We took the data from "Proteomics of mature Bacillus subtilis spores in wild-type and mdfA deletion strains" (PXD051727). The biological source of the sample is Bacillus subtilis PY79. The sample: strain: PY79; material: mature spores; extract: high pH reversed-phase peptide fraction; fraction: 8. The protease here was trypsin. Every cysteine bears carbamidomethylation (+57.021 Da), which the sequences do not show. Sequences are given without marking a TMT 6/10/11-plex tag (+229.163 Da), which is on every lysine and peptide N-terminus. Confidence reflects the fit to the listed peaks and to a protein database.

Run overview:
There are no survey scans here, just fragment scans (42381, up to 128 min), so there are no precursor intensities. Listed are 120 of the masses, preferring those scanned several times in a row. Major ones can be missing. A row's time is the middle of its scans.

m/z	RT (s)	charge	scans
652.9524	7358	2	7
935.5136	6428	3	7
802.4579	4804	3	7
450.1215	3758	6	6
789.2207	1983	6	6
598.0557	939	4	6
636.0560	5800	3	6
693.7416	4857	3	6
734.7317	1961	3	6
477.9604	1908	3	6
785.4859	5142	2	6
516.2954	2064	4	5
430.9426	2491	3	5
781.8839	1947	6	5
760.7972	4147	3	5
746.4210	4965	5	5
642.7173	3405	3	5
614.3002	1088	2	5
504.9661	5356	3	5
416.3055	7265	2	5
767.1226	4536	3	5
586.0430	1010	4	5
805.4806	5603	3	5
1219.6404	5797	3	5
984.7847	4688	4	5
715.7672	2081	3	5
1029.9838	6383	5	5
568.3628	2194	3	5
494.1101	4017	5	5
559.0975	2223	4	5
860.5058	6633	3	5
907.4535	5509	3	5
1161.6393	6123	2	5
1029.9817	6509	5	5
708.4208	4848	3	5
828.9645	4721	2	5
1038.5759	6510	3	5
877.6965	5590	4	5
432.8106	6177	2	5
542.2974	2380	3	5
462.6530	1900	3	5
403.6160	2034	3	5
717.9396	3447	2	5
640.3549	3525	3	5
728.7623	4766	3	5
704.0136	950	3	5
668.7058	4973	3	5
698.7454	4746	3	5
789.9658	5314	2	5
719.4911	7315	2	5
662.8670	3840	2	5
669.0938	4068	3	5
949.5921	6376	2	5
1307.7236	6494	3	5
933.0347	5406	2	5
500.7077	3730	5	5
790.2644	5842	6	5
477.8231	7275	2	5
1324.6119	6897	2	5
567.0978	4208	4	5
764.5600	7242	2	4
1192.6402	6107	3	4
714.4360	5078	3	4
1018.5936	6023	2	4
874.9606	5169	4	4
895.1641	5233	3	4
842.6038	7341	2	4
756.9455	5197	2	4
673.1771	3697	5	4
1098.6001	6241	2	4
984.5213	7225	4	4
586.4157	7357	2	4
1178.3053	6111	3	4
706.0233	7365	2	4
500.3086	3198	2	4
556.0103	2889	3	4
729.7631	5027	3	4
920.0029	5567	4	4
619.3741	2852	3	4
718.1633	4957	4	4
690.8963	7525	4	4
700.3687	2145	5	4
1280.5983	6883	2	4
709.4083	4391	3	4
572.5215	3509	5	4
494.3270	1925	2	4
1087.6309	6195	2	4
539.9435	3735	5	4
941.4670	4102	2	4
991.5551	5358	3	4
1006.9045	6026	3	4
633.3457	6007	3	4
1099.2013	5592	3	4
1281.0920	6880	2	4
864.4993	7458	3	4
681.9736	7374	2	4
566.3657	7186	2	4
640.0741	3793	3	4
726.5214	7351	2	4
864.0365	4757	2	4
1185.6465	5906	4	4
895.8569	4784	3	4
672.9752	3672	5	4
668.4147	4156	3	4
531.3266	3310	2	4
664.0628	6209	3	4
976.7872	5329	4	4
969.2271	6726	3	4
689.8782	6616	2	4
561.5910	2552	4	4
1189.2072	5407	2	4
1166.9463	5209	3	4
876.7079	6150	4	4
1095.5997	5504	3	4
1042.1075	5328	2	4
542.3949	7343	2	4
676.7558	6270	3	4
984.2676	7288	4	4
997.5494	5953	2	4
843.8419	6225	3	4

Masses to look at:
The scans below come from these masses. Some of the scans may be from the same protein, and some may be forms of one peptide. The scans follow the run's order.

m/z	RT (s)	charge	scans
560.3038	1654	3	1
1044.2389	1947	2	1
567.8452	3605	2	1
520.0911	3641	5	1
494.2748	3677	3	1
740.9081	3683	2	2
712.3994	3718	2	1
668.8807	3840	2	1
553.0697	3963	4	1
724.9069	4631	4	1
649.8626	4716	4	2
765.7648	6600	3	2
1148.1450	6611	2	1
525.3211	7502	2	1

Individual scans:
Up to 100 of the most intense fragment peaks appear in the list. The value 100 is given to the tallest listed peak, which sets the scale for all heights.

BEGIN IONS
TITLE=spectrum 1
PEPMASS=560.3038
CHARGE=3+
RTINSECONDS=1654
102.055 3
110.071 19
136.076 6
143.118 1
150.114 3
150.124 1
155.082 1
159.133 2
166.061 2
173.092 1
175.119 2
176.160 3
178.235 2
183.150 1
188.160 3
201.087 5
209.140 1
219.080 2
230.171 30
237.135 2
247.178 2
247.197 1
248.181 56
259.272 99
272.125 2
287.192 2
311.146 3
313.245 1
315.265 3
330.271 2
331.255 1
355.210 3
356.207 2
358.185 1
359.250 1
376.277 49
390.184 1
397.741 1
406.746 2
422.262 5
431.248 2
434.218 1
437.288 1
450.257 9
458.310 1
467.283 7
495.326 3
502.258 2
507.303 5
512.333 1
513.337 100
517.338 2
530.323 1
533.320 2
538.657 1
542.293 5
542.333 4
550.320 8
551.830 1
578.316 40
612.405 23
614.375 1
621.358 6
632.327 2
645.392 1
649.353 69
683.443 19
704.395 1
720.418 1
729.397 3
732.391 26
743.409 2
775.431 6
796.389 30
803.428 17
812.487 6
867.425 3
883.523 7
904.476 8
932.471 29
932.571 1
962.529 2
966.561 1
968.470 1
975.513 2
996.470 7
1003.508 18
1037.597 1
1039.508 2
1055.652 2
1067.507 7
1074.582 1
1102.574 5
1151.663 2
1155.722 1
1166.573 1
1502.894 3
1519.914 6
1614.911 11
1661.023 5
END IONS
Annotated peaks: y1 +K = 376.277; y2 +H = 513.337; y3 +V = 612.405; y4 +A = 683.443; y5 +E = 812.487; y5 2+ = 406.746; y6 +A = 883.523; b1 +G = 287.192; b2 +Y = 450.257; b3 +Q = 578.316; b4 +A = 649.353; b5 +M[Oxidation] = 796.389; b6 +A = 867.425; b7 +E = 996.470; b8 +A = 1067.507; b9 +V = 1166.573; y1-NH3 = 359.250; y2-H2O = 495.326; y5-H2O 2+ = 397.741; y7-CH4SO = 966.561; y8-CH4SO = 1037.597; y8-H2O 2+ = 542.293; b4-NH3 = 632.327; b5-CH4SO = 732.391; b6-CH4SO = 803.428; b7-CH4SO = 932.471; b8-CH4SO = 1003.508; b9-CH4SO = 1102.574; a2 = 422.262; a3 = 550.320; a4 = 621.358; a7 = 968.470; a8 = 1039.508; internal-AE-CO = 173.092; internal-AE = 201.087; internal-VH-CO = 209.140; internal-AM[Oxidation] = 219.080; internal-VH = 237.135; internal-AEA = 272.125; immonium E = 102.055; immonium H = 110.071; immonium Y = 136.076; cleaved tag = 230.171
Candidate sequences:
1. GYQAM[Oxidation]AEAVHK | 99%
Source protein: Spore germination lipase LipC (lipC, P42969)

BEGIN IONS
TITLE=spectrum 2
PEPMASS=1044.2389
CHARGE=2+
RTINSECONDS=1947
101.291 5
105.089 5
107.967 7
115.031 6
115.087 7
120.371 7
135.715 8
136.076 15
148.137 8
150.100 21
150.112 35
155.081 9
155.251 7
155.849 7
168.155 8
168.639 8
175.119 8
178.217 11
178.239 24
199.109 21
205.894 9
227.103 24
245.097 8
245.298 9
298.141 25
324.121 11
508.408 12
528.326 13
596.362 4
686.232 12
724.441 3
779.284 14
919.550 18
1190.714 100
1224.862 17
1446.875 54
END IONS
Annotated peaks: nothing assigned
Candidate sequences: no confident match

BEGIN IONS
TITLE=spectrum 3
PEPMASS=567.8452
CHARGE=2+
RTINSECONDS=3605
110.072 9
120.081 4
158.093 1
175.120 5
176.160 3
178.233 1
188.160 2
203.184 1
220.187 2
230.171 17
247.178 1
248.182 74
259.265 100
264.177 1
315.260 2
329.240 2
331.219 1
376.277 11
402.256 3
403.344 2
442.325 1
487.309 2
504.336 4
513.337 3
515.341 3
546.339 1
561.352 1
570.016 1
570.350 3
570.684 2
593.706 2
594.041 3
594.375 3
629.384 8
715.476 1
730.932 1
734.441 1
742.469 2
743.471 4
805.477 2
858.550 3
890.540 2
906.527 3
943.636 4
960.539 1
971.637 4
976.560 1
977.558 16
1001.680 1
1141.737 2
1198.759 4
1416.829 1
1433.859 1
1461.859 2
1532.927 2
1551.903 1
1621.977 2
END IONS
Annotated peaks: y1 +R = 175.120; b1 +T = 331.219; b2 +A = 402.256; b3 +I = 515.341; b4 +N = 629.384; b5 +I = 742.469; y1-NH3 = 158.093; immonium F = 120.081; cleaved tag = 230.171
Candidate sequences:
1. TAINIFAR | 90%
Source protein: Spore germination lipase LipC (lipC, P42969)

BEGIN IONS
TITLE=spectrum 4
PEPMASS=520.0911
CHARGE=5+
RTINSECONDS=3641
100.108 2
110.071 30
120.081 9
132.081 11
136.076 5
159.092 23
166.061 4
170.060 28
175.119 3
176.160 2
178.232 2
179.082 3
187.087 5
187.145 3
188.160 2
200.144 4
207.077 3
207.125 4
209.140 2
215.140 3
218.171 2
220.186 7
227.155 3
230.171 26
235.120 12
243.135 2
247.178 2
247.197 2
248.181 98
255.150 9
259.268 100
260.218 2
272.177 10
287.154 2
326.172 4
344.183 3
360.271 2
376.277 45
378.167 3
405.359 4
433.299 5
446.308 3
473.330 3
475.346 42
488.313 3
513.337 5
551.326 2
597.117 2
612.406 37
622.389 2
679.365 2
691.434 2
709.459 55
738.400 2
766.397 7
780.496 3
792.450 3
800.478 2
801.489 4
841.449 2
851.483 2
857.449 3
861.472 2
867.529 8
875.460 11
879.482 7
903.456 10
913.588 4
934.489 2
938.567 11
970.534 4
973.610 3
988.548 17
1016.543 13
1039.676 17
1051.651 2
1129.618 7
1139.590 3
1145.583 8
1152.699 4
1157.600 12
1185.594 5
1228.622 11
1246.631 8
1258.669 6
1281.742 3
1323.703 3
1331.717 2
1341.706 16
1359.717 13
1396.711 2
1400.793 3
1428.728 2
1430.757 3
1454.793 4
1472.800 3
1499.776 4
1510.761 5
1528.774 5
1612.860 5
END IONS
Annotated peaks: y1 +K = 376.277; y2 +V = 475.346; y3 +H = 612.406; y4 +P = 709.459; y5 +A = 780.496; y6 +S = 867.529; y7 +A = 938.567; y8 +L = 1051.651; y9 +T = 1152.699; y10 +E = 1281.742; b8-NH3 = 1185.594; b11-NH3 = 1528.774; internal-LET-H2O = 326.172; internal-LET = 344.183; immonium H = 110.071; immonium F = 120.081; immonium W = 159.092; cleaved tag = 230.171
Candidate sequences:
1. WITSFNSHLETLASAPHVK | 99%
Source protein: Spore germination lipase LipC (lipC, P42969)

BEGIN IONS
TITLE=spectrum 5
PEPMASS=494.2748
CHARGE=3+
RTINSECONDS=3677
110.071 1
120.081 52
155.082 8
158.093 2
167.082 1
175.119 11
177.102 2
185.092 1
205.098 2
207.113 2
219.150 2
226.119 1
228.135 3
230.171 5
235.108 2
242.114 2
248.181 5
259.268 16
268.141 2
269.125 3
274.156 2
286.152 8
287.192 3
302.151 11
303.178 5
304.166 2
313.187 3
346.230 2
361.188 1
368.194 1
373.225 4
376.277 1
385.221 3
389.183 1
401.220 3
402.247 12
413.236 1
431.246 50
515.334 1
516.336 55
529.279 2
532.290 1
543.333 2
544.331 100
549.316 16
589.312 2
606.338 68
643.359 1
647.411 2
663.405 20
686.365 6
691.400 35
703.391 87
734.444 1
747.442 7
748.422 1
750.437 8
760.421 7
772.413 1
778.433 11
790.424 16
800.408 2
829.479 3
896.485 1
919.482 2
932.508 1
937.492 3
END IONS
Annotated peaks: y1 +R = 175.119; y2 +Q = 303.178; y3 +V = 402.247; y4 +F = 549.316; y5 +G = 606.338; y6 +P = 703.391; y7 +S = 790.424; y8 +F = 937.492; b1 +G = 287.192; b3 +SG = 431.246; b4 +L = 544.331; b5 +F = 691.400; b6 +S = 778.433; b8 +PG = 932.508; y1-NH3 = 158.093; y2-NH3 = 286.152; y3-NH3 = 385.221; y4-NH3 = 532.290; y5-NH3 = 589.312; y6-NH3 = 686.365; y7-H2O = 772.413; y8-H2O = 919.482; b3-H2O = 413.236; b6-H2O = 760.421; a2 = 346.230; a4 = 516.336; a5 = 663.405; a6 = 750.437; internal-PG = 155.082; internal-SP-H2O = 167.082; internal-GF-CO = 177.102; internal-SP = 185.092; internal-GF = 205.098; internal-FS-CO = 207.113; internal-VQ = 228.135; internal-FS = 235.108; internal-SPG = 242.114; internal-PGF = 302.151; internal-GFV = 304.166; internal-FSPG = 389.183; internal-PGFV = 401.220; internal-PGFVQ = 529.279; immonium F = 120.081; cleaved tag = 230.171
Candidate sequences:
1. GSGLFSPGFVQR | 99%
Source protein: Spore germination lipase LipC (lipC, P42969)

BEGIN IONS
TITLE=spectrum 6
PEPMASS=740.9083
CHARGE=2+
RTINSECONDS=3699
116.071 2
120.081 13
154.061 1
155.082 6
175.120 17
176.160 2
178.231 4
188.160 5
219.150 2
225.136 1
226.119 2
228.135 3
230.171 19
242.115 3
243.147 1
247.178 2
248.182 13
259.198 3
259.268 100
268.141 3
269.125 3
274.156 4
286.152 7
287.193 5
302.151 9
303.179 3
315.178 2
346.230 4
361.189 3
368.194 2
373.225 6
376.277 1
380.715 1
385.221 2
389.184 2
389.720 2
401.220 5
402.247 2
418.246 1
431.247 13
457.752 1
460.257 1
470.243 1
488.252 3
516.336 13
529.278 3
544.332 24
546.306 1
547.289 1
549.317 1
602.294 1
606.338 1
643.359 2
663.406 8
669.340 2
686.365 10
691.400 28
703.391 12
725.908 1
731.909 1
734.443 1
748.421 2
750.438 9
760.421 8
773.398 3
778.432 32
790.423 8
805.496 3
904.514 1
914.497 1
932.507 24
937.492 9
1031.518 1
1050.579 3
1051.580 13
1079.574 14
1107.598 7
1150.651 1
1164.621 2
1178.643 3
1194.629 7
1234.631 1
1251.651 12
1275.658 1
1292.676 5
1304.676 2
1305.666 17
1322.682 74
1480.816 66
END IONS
The same neutral mass as scan 5, at another charge and at about the same time. Recurring here: that scan's y1, y2, y3, y4, y5, y6, y7 and y8.
Annotated peaks: y1 +R = 175.120; y2 +Q = 303.179; y3 +V = 402.247; y4 +F = 549.317; y5 +G = 606.338; y6 +P = 703.391; y7 +S = 790.423; y8 +F = 937.492; y9 +L = 1050.579; y10 +G = 1107.598; y11 +S = 1194.629; b1 +G = 287.193; b3 +SG = 431.247; b4 +L = 544.332; b5 +F = 691.400; b6 +S = 778.432; b8 +PG = 932.507; b9 +F = 1079.574; b10 +V = 1178.643; y2-NH3 = 286.152; y3-NH3 = 385.221; y6-NH3 = 686.365; y7-NH3 = 773.398; b6-H2O = 760.421; b8-H2O = 914.497; a1 = 259.198; a2 = 346.230; a4 = 516.336; a5 = 663.406; a6 = 750.438; a8 = 904.514; a9 = 1051.580; a10 = 1150.651; precursor-H2O 2+ = 731.909; precursor = 1480.816; internal-SPG = 242.115; internal-PGF = 302.151; internal-FSPG = 389.184; internal-PGFV = 401.220; internal-PGFVQ = 529.278; immonium F = 120.081; cleaved tag = 230.171
Candidate sequences:
1. GSGLFSPGFVQR | 99%
Source protein: Spore germination lipase LipC (lipC, P42969)

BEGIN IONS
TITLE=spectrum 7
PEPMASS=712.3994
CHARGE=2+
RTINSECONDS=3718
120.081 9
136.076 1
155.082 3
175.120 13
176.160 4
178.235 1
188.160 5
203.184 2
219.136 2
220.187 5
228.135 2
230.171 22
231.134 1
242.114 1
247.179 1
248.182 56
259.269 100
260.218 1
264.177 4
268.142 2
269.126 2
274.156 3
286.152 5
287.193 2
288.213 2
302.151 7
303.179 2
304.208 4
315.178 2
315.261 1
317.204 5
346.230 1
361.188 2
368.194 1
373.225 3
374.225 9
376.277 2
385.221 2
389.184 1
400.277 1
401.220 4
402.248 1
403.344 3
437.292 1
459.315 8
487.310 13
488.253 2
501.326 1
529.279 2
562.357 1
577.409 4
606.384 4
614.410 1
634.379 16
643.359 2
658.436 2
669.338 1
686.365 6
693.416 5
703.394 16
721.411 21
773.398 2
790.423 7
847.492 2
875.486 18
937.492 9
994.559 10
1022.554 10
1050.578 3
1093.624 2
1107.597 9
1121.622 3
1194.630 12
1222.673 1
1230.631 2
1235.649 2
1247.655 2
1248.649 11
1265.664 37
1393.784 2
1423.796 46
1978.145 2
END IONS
Compared with scan 6, the neutral mass is about 57.02 Da lighter. The peaks in common include scan 6's y1, y2, y3, y6, y7, y8, y9 and y10. Moved by the same mass: scan 6's b3 to 374.225 (b2 here), b4 to 487.310 (b3 here), b5 to 634.379 (b4 here), b6 to 721.411 (b5 here), b8 to 875.486 (b7 here).
Annotated peaks: y1 +R = 175.120; y2 +Q = 303.179; y3 +V = 402.248; y6 +PGF = 703.394; y7 +S = 790.423; y8 +F = 937.492; y9 +L = 1050.578; y10 +G = 1107.597; b1 +S = 317.204; b2 +G = 374.225; b3 +L = 487.310; b4 +F = 634.379; b5 +S = 721.411; b7 +PG = 875.486; b8 +F = 1022.554; b9 +V = 1121.622; y2-NH3 = 286.152; y3-NH3 = 385.221; y6-NH3 = 686.365; y7-NH3 = 773.398; a2 = 346.230; a3 = 459.315; a4 = 606.384; a5 = 693.416; a7 = 847.492; a8 = 994.559; a9 = 1093.624; precursor = 1423.796; internal-SPG = 242.114; internal-PGF = 302.151; internal-FSPG = 389.184; internal-PGFV = 401.220; internal-PGFVQ = 529.279; immonium F = 120.081; cleaved tag = 230.171
Candidate sequences:
1. SGLFSPGFVQR | 99%
Source protein: Spore germination lipase LipC (lipC, P42969)

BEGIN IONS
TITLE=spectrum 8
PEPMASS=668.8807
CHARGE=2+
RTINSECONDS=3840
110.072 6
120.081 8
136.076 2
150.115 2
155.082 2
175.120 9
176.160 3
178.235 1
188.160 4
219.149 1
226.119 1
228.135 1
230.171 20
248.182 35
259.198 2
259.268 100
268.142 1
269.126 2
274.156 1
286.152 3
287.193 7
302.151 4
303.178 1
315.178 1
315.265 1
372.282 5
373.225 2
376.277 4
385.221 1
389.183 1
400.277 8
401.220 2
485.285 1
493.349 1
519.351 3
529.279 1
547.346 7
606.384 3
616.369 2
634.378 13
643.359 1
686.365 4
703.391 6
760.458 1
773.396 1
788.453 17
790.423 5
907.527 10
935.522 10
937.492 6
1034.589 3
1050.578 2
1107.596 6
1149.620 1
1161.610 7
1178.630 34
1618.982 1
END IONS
Relative to scan 7, the neutral mass is about 87.04 Da lighter. Recurring here: scan 7's y1, y2, y6, y7, y8 and y9. Shifted by that mass: scan 7's b2 to 287.193 (b1 here), b3 to 400.277 (b2 here), b4 to 547.346 (b3 here), b5 to 634.378 (b4 here), b7 to 788.453 (b6 here).
Annotated peaks: y1 +R = 175.120; y2 +Q = 303.178; y6 = 703.391; y7 +S = 790.423; y8 +F = 937.492; y9 +L = 1050.578; b1 +G = 287.193; b2 +L = 400.277; b3 +F = 547.346; b4 +S = 634.378; b6 +PG = 788.453; b7 +F = 935.522; b8 +V = 1034.589; y2-NH3 = 286.152; y3-NH3 = 385.221; y6-NH3 = 686.365; y7-NH3 = 773.396; b4-H2O = 616.369; a1 = 259.198; a2 = 372.282; a3 = 519.351; a4 = 606.384; a6 = 760.458; a7 = 907.527; internal-PGF = 302.151; internal-FSPG = 389.183; internal-PGFV = 401.220; internal-PGFVQ = 529.279; immonium F = 120.081; cleaved tag = 230.171
Candidate sequences:
1. GLFSPGFVQR | 99%
Source protein: Spore germination lipase LipC (lipC, P42969)

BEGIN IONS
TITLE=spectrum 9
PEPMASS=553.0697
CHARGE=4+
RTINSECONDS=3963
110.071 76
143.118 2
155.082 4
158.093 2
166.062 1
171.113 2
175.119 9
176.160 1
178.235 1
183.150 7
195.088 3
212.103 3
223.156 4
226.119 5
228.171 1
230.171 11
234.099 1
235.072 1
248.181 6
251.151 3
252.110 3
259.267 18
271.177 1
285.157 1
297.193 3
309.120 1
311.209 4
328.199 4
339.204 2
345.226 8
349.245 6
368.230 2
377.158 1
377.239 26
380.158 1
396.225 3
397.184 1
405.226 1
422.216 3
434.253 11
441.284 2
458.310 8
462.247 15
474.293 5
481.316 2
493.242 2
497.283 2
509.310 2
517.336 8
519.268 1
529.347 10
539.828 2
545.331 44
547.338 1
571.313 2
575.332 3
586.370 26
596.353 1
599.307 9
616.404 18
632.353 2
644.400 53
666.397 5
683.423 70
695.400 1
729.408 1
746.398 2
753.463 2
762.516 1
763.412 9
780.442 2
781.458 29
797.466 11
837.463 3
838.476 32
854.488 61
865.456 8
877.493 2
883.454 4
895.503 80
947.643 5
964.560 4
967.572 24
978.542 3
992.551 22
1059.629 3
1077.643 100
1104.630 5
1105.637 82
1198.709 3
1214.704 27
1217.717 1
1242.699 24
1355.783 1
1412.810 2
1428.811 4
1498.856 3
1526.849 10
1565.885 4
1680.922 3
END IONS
Annotated peaks: y1 +R = 175.119; y3 +GI = 345.226; y4 +I = 458.310; y5 +A = 529.347; y6 +G = 586.370; y7 +P = 683.423; y8 +N = 797.466; y9 +G = 854.488; y10 +I = 967.572; y11 +H = 1104.630; y12 +I = 1217.717; y15 +GGP = 1428.811; y16 +H = 1565.885; b1 +F = 377.239; b2 +P = 474.293; b3 +A = 545.331; b4 +V = 644.400; b5 +H = 781.458; b6 +G = 838.476; b7 +G = 895.503; b8 +P = 992.551; b9 +I = 1105.637; b10 +H = 1242.699; b11 +I = 1355.783; b12 +G = 1412.810; b13 +N = 1526.849; b15 +PG = 1680.922; y1-NH3 = 158.093; y2-NH3 = 271.177; y3-NH3 = 328.199; y4-NH3 = 441.284; y7-NH3 = 666.397; y8-NH3 = 780.442; y9-NH3 = 837.463; b7-H2O = 877.493; a1 = 349.245; a3 = 517.336; a4 = 616.404; a5 = 753.463; a8 = 964.560; a9 = 1077.643; a10 = 1214.704; a13 = 1498.856; internal-AV-CO = 143.118; internal-GP = 155.082; internal-AV = 171.113; internal-HG = 195.088; internal-NP = 212.103; internal-IH-CO = 223.156; internal-PGA = 226.119; internal-IH = 251.151; internal-HGG = 252.110; internal-IGN = 285.157; internal-PGAI = 339.204; internal-PGAIG = 396.225; internal-PAVH = 405.226; internal-HIGN = 422.216; internal-PAVHG = 462.247; internal-PGAIGI = 509.310; internal-PAVHGG = 519.268; internal-PIHIGN = 632.353; immonium H = 110.071; cleaved tag = 230.171
Candidate sequences:
1. FPAVHGGPIHIGNPGAIGIR | 99%
Source protein: Putative hydro-lyase YcsI (ycsI, P42966)

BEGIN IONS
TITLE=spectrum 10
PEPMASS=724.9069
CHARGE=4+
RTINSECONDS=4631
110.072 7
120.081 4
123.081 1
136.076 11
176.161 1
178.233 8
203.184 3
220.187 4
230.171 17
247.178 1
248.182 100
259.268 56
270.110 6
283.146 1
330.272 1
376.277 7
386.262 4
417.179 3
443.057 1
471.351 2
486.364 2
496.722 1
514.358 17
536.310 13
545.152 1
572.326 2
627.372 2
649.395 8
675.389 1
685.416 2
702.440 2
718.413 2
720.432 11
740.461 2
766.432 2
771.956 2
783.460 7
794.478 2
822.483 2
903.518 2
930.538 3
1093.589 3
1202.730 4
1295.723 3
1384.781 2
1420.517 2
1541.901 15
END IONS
Annotated peaks: nothing assigned
Candidate sequences: not identified

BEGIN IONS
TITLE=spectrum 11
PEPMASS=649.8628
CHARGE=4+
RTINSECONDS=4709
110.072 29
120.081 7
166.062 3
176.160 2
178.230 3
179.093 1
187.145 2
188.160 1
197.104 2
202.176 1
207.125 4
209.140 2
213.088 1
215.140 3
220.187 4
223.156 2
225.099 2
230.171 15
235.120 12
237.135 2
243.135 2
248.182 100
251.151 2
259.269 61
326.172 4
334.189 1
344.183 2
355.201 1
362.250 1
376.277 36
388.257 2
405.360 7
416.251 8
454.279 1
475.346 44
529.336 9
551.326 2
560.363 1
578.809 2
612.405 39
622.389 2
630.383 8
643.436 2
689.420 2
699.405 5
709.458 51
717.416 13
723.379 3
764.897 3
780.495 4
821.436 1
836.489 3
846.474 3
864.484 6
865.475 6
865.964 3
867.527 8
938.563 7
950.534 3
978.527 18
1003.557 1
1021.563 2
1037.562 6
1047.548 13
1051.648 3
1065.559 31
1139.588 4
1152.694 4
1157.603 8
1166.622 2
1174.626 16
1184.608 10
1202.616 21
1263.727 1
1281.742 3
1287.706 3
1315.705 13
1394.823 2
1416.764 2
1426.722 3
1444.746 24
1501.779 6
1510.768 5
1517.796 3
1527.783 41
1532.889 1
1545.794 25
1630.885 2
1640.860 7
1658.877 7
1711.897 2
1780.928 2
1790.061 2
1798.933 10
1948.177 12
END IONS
The same neutral mass as scan 4, at another charge, but 18 min later. Shared peaks include scan 4's y3, y4, y5, y6, y7, y8, y9 and y10.
Annotated peaks: y1 +K = 376.277; y2 +V = 475.346; y3 +H = 612.405; y4 +P = 709.458; y5 +A = 780.495; y6 +S = 867.527; y7 +A = 938.563; y8 +L = 1051.648; y9 +T = 1152.694; y10 +E = 1281.742; y11 +L = 1394.823; b1 +W = 416.251; b2 +I = 529.336; b3 +T = 630.383; b4 +S = 717.416; b5 +F = 864.484; b6 +N = 978.527; b7 +S = 1065.559; b8 +H = 1202.616; b9 +L = 1315.705; b10 +E = 1444.746; b11 +T = 1545.794; b12 +L = 1658.877; y10-H2O = 1263.727; b4-H2O = 699.405; b5-H2O = 846.474; b7-H2O = 1047.548; b8-H2O = 1184.608; b11-H2O = 1527.783; b12-H2O = 1640.860; b12-NH3 2+ = 821.436; b13-H2O = 1711.897; b14-H2O = 1798.933; a1 = 388.257; a4 = 689.420; a5 = 836.489; a6 = 950.534; a7 = 1037.562; a8 = 1174.626; a9 = 1287.706; a11 = 1517.796; a12 = 1630.885; internal-IT-CO = 187.145; internal-SH-CO = 197.104; internal-PH-CO = 207.125; internal-HV-CO = 209.140; internal-IT = 215.140; internal-HL-CO = 223.156; internal-SH = 225.099; internal-PH = 235.120; internal-HV = 237.135; internal-LE = 243.135; internal-HL = 251.151; internal-LET-H2O = 326.172; internal-PHV = 334.189; internal-LET = 344.183; immonium H = 110.072; immonium F = 120.081; cleaved tag = 230.171
Candidate sequences:
1. WITSFNSHLETLASAPHVK | 99%
Source protein: Spore germination lipase LipC (lipC, P42969)

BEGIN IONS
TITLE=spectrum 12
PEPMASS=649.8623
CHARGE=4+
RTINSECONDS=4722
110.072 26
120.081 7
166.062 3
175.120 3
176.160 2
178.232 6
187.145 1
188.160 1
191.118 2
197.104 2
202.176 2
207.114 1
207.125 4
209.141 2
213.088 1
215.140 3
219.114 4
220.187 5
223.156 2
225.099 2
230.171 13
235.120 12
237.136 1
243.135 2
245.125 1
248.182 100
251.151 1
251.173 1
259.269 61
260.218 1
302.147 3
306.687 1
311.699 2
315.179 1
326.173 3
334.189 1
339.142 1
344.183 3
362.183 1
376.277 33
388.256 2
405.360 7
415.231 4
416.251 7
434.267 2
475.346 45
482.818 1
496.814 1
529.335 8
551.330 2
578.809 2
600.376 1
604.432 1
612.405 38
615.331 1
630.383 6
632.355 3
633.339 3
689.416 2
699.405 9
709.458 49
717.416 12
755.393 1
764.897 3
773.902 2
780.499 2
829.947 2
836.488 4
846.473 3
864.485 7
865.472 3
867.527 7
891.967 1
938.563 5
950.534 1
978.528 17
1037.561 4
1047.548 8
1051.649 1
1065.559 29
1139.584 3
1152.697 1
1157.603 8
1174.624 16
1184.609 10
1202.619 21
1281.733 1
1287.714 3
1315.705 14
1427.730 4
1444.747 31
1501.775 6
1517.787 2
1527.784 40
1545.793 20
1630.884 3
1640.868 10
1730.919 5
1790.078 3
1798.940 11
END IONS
Same neutral mass as scan 4, at another charge, but 18 min later. Recurring here: that scan's y3, y4, y5, y6, y7, y8, y9 and y10.
Annotated peaks: y1 +K = 376.277; y2 +V = 475.346; y3 +H = 612.405; y4 +P = 709.458; y5 +A = 780.499; y6 +S = 867.527; y6 2+ = 434.267; y7 +A = 938.563; y8 +L = 1051.649; y9 +T = 1152.697; y10 +E = 1281.733; b1 +W = 416.251; b2 +I = 529.335; b3 +T = 630.383; b4 +S = 717.416; b5 +F = 864.485; b6 +N = 978.528; b7 +S = 1065.559; b8 +H = 1202.619; b9 +L = 1315.705; b10 +E = 1444.747; b11 +T = 1545.793; b12 2+ +L = 829.947; b4-H2O = 699.405; b5-H2O = 846.473; b7-H2O = 1047.548; b8-H2O = 1184.609; b10-NH3 = 1427.730; b11-H2O = 1527.784; b12-H2O = 1640.868; b14-H2O = 1798.940; a1 = 388.256; a4 = 689.416; a5 = 836.488; a6 = 950.534; a7 = 1037.561; a8 = 1174.624; a9 = 1287.714; internal-IT-CO = 187.145; internal-SH-CO = 197.104; internal-PH-CO = 207.125; internal-HV-CO = 209.141; internal-IT = 215.140; internal-HL-CO = 223.156; internal-SH = 225.099; internal-PH = 235.120; internal-HV = 237.136; internal-LE = 243.135; internal-HL = 251.151; internal-LET-H2O = 326.173; internal-PHV = 334.189; internal-NSH = 339.142; internal-LET = 344.183; immonium H = 110.072; immonium F = 120.081; cleaved tag = 230.171
Candidate sequences:
1. WITSFNSHLETLASAPHVK | 99%
Source protein: Spore germination lipase LipC (lipC, P42969)

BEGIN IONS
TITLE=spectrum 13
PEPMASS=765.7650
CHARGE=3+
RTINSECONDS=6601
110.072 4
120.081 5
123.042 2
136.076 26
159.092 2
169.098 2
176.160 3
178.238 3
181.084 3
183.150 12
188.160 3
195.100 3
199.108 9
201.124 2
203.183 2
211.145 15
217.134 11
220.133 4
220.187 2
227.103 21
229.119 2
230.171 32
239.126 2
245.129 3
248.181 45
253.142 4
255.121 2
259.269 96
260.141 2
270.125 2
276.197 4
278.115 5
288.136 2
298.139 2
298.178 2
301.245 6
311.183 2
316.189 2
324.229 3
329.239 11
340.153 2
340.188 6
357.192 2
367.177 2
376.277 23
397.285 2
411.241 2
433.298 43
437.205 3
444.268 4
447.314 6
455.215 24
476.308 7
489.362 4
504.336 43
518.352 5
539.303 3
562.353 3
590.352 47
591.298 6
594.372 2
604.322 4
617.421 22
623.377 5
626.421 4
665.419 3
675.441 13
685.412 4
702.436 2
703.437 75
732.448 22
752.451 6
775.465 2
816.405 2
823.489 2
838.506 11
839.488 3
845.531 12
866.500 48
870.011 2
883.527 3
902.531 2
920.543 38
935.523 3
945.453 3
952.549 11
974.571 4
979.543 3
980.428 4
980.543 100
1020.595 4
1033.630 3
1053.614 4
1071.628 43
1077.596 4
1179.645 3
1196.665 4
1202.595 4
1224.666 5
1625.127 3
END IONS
Annotated peaks: y1 +K = 376.277; y2 +G = 433.298; y3 +A = 504.336; y4 +I = 617.421; y5 +D = 732.448; y6 +I = 845.531; y7 +E = 974.571; y8 +P = 1071.628; b1 +V = 329.239; b2 +F = 476.308; b3 +N = 590.352; b4 +L = 703.437; b5 +Y = 866.500; b6 +N = 980.543; b7 +P = 1077.596; b8 +F = 1224.666; y8-H2O = 1053.614; a1 = 301.245; a3 = 562.353; a4 = 675.441; a5 = 838.506; a6 = 952.549; a8 = 1196.665; internal-PE-CO = 199.108; internal-ID-CO = 201.124; internal-PF-CO = 217.134; internal-PE = 227.103; internal-ID = 229.119; internal-PF = 245.129; internal-YN = 278.115; internal-PEI = 340.188; internal-PEID = 455.215; immonium F = 120.081; immonium Y = 136.076; cleaved tag = 230.171
Candidate sequences:
1. VFNLYNPFPEIDIAGK | 99%
Source protein: Spore germination lipase LipC (lipC, P42969)

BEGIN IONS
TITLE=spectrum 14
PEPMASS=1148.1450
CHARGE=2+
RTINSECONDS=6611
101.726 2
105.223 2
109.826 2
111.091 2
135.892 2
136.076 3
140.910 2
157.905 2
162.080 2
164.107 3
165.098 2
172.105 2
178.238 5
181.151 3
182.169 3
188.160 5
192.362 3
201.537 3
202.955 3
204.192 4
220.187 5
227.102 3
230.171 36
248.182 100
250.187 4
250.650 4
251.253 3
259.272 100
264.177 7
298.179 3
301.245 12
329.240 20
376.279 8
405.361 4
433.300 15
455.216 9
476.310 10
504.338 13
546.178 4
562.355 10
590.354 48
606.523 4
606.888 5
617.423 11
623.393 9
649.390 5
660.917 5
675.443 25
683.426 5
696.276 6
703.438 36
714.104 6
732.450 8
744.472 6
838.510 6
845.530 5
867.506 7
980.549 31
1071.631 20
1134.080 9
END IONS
Same neutral mass as scan 13, in a different charge state and at about the same time. The peaks in common include that scan's b6, y1, y2, y3, y4, y5, y6 and y8.
Annotated peaks: y1 +K = 376.279; y2 +G = 433.300; y3 +A = 504.338; y4 +I = 617.423; y5 +D = 732.450; y6 +I = 845.530; y8 +PE = 1071.631; b1 +V = 329.240; b2 +F = 476.310; b3 +N = 590.354; b4 +L = 703.438; b6 +YN = 980.549; a1 = 301.245; a3 = 562.355; a4 = 675.443; internal-PEID = 455.216; immonium Y = 136.076; cleaved tag = 230.171
Candidate sequences:
1. VFNLYNPFPEIDIAGK | 99%
Source protein: Spore germination lipase LipC (lipC, P42969)

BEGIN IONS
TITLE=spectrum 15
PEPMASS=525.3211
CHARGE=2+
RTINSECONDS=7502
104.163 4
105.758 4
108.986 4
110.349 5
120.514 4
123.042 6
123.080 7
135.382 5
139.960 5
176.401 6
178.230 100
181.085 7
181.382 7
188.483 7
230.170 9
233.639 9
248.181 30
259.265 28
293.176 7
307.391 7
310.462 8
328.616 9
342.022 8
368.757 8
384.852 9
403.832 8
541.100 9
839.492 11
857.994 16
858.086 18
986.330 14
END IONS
Annotated peaks: nothing assigned
Candidate sequences: none found

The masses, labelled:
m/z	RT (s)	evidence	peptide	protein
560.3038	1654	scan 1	GYQAM[Oxidation]AEAVHK	lipC
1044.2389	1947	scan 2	not assigned	-
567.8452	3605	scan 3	TAINIFAR	lipC
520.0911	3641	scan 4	WITSFNSHLETLASAPHVK	lipC
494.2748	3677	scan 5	GSGLFSPGFVQR	lipC
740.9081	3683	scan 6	GSGLFSPGFVQR	lipC
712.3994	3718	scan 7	SGLFSPGFVQR	lipC
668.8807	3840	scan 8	GLFSPGFVQR	lipC
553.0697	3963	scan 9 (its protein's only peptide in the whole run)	FPAVHGGPIHIGNPGAIGIR	ycsI (rests on one peptide)
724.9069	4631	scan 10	not assigned	-
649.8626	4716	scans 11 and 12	WITSFNSHLETLASAPHVK	lipC
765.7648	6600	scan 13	VFNLYNPFPEIDIAGK	lipC
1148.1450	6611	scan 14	VFNLYNPFPEIDIAGK	lipC
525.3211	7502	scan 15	not assigned	-

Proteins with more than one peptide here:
- Scans 1, 3, 4, 5, 6, 7, 8, 11, 12, 13 and 14: 7 peptides of Spore germination lipase LipC (lipC, P42969). These scans cover residues 17-28, 41-48, 133-167 and 194-204 of its 213 residues.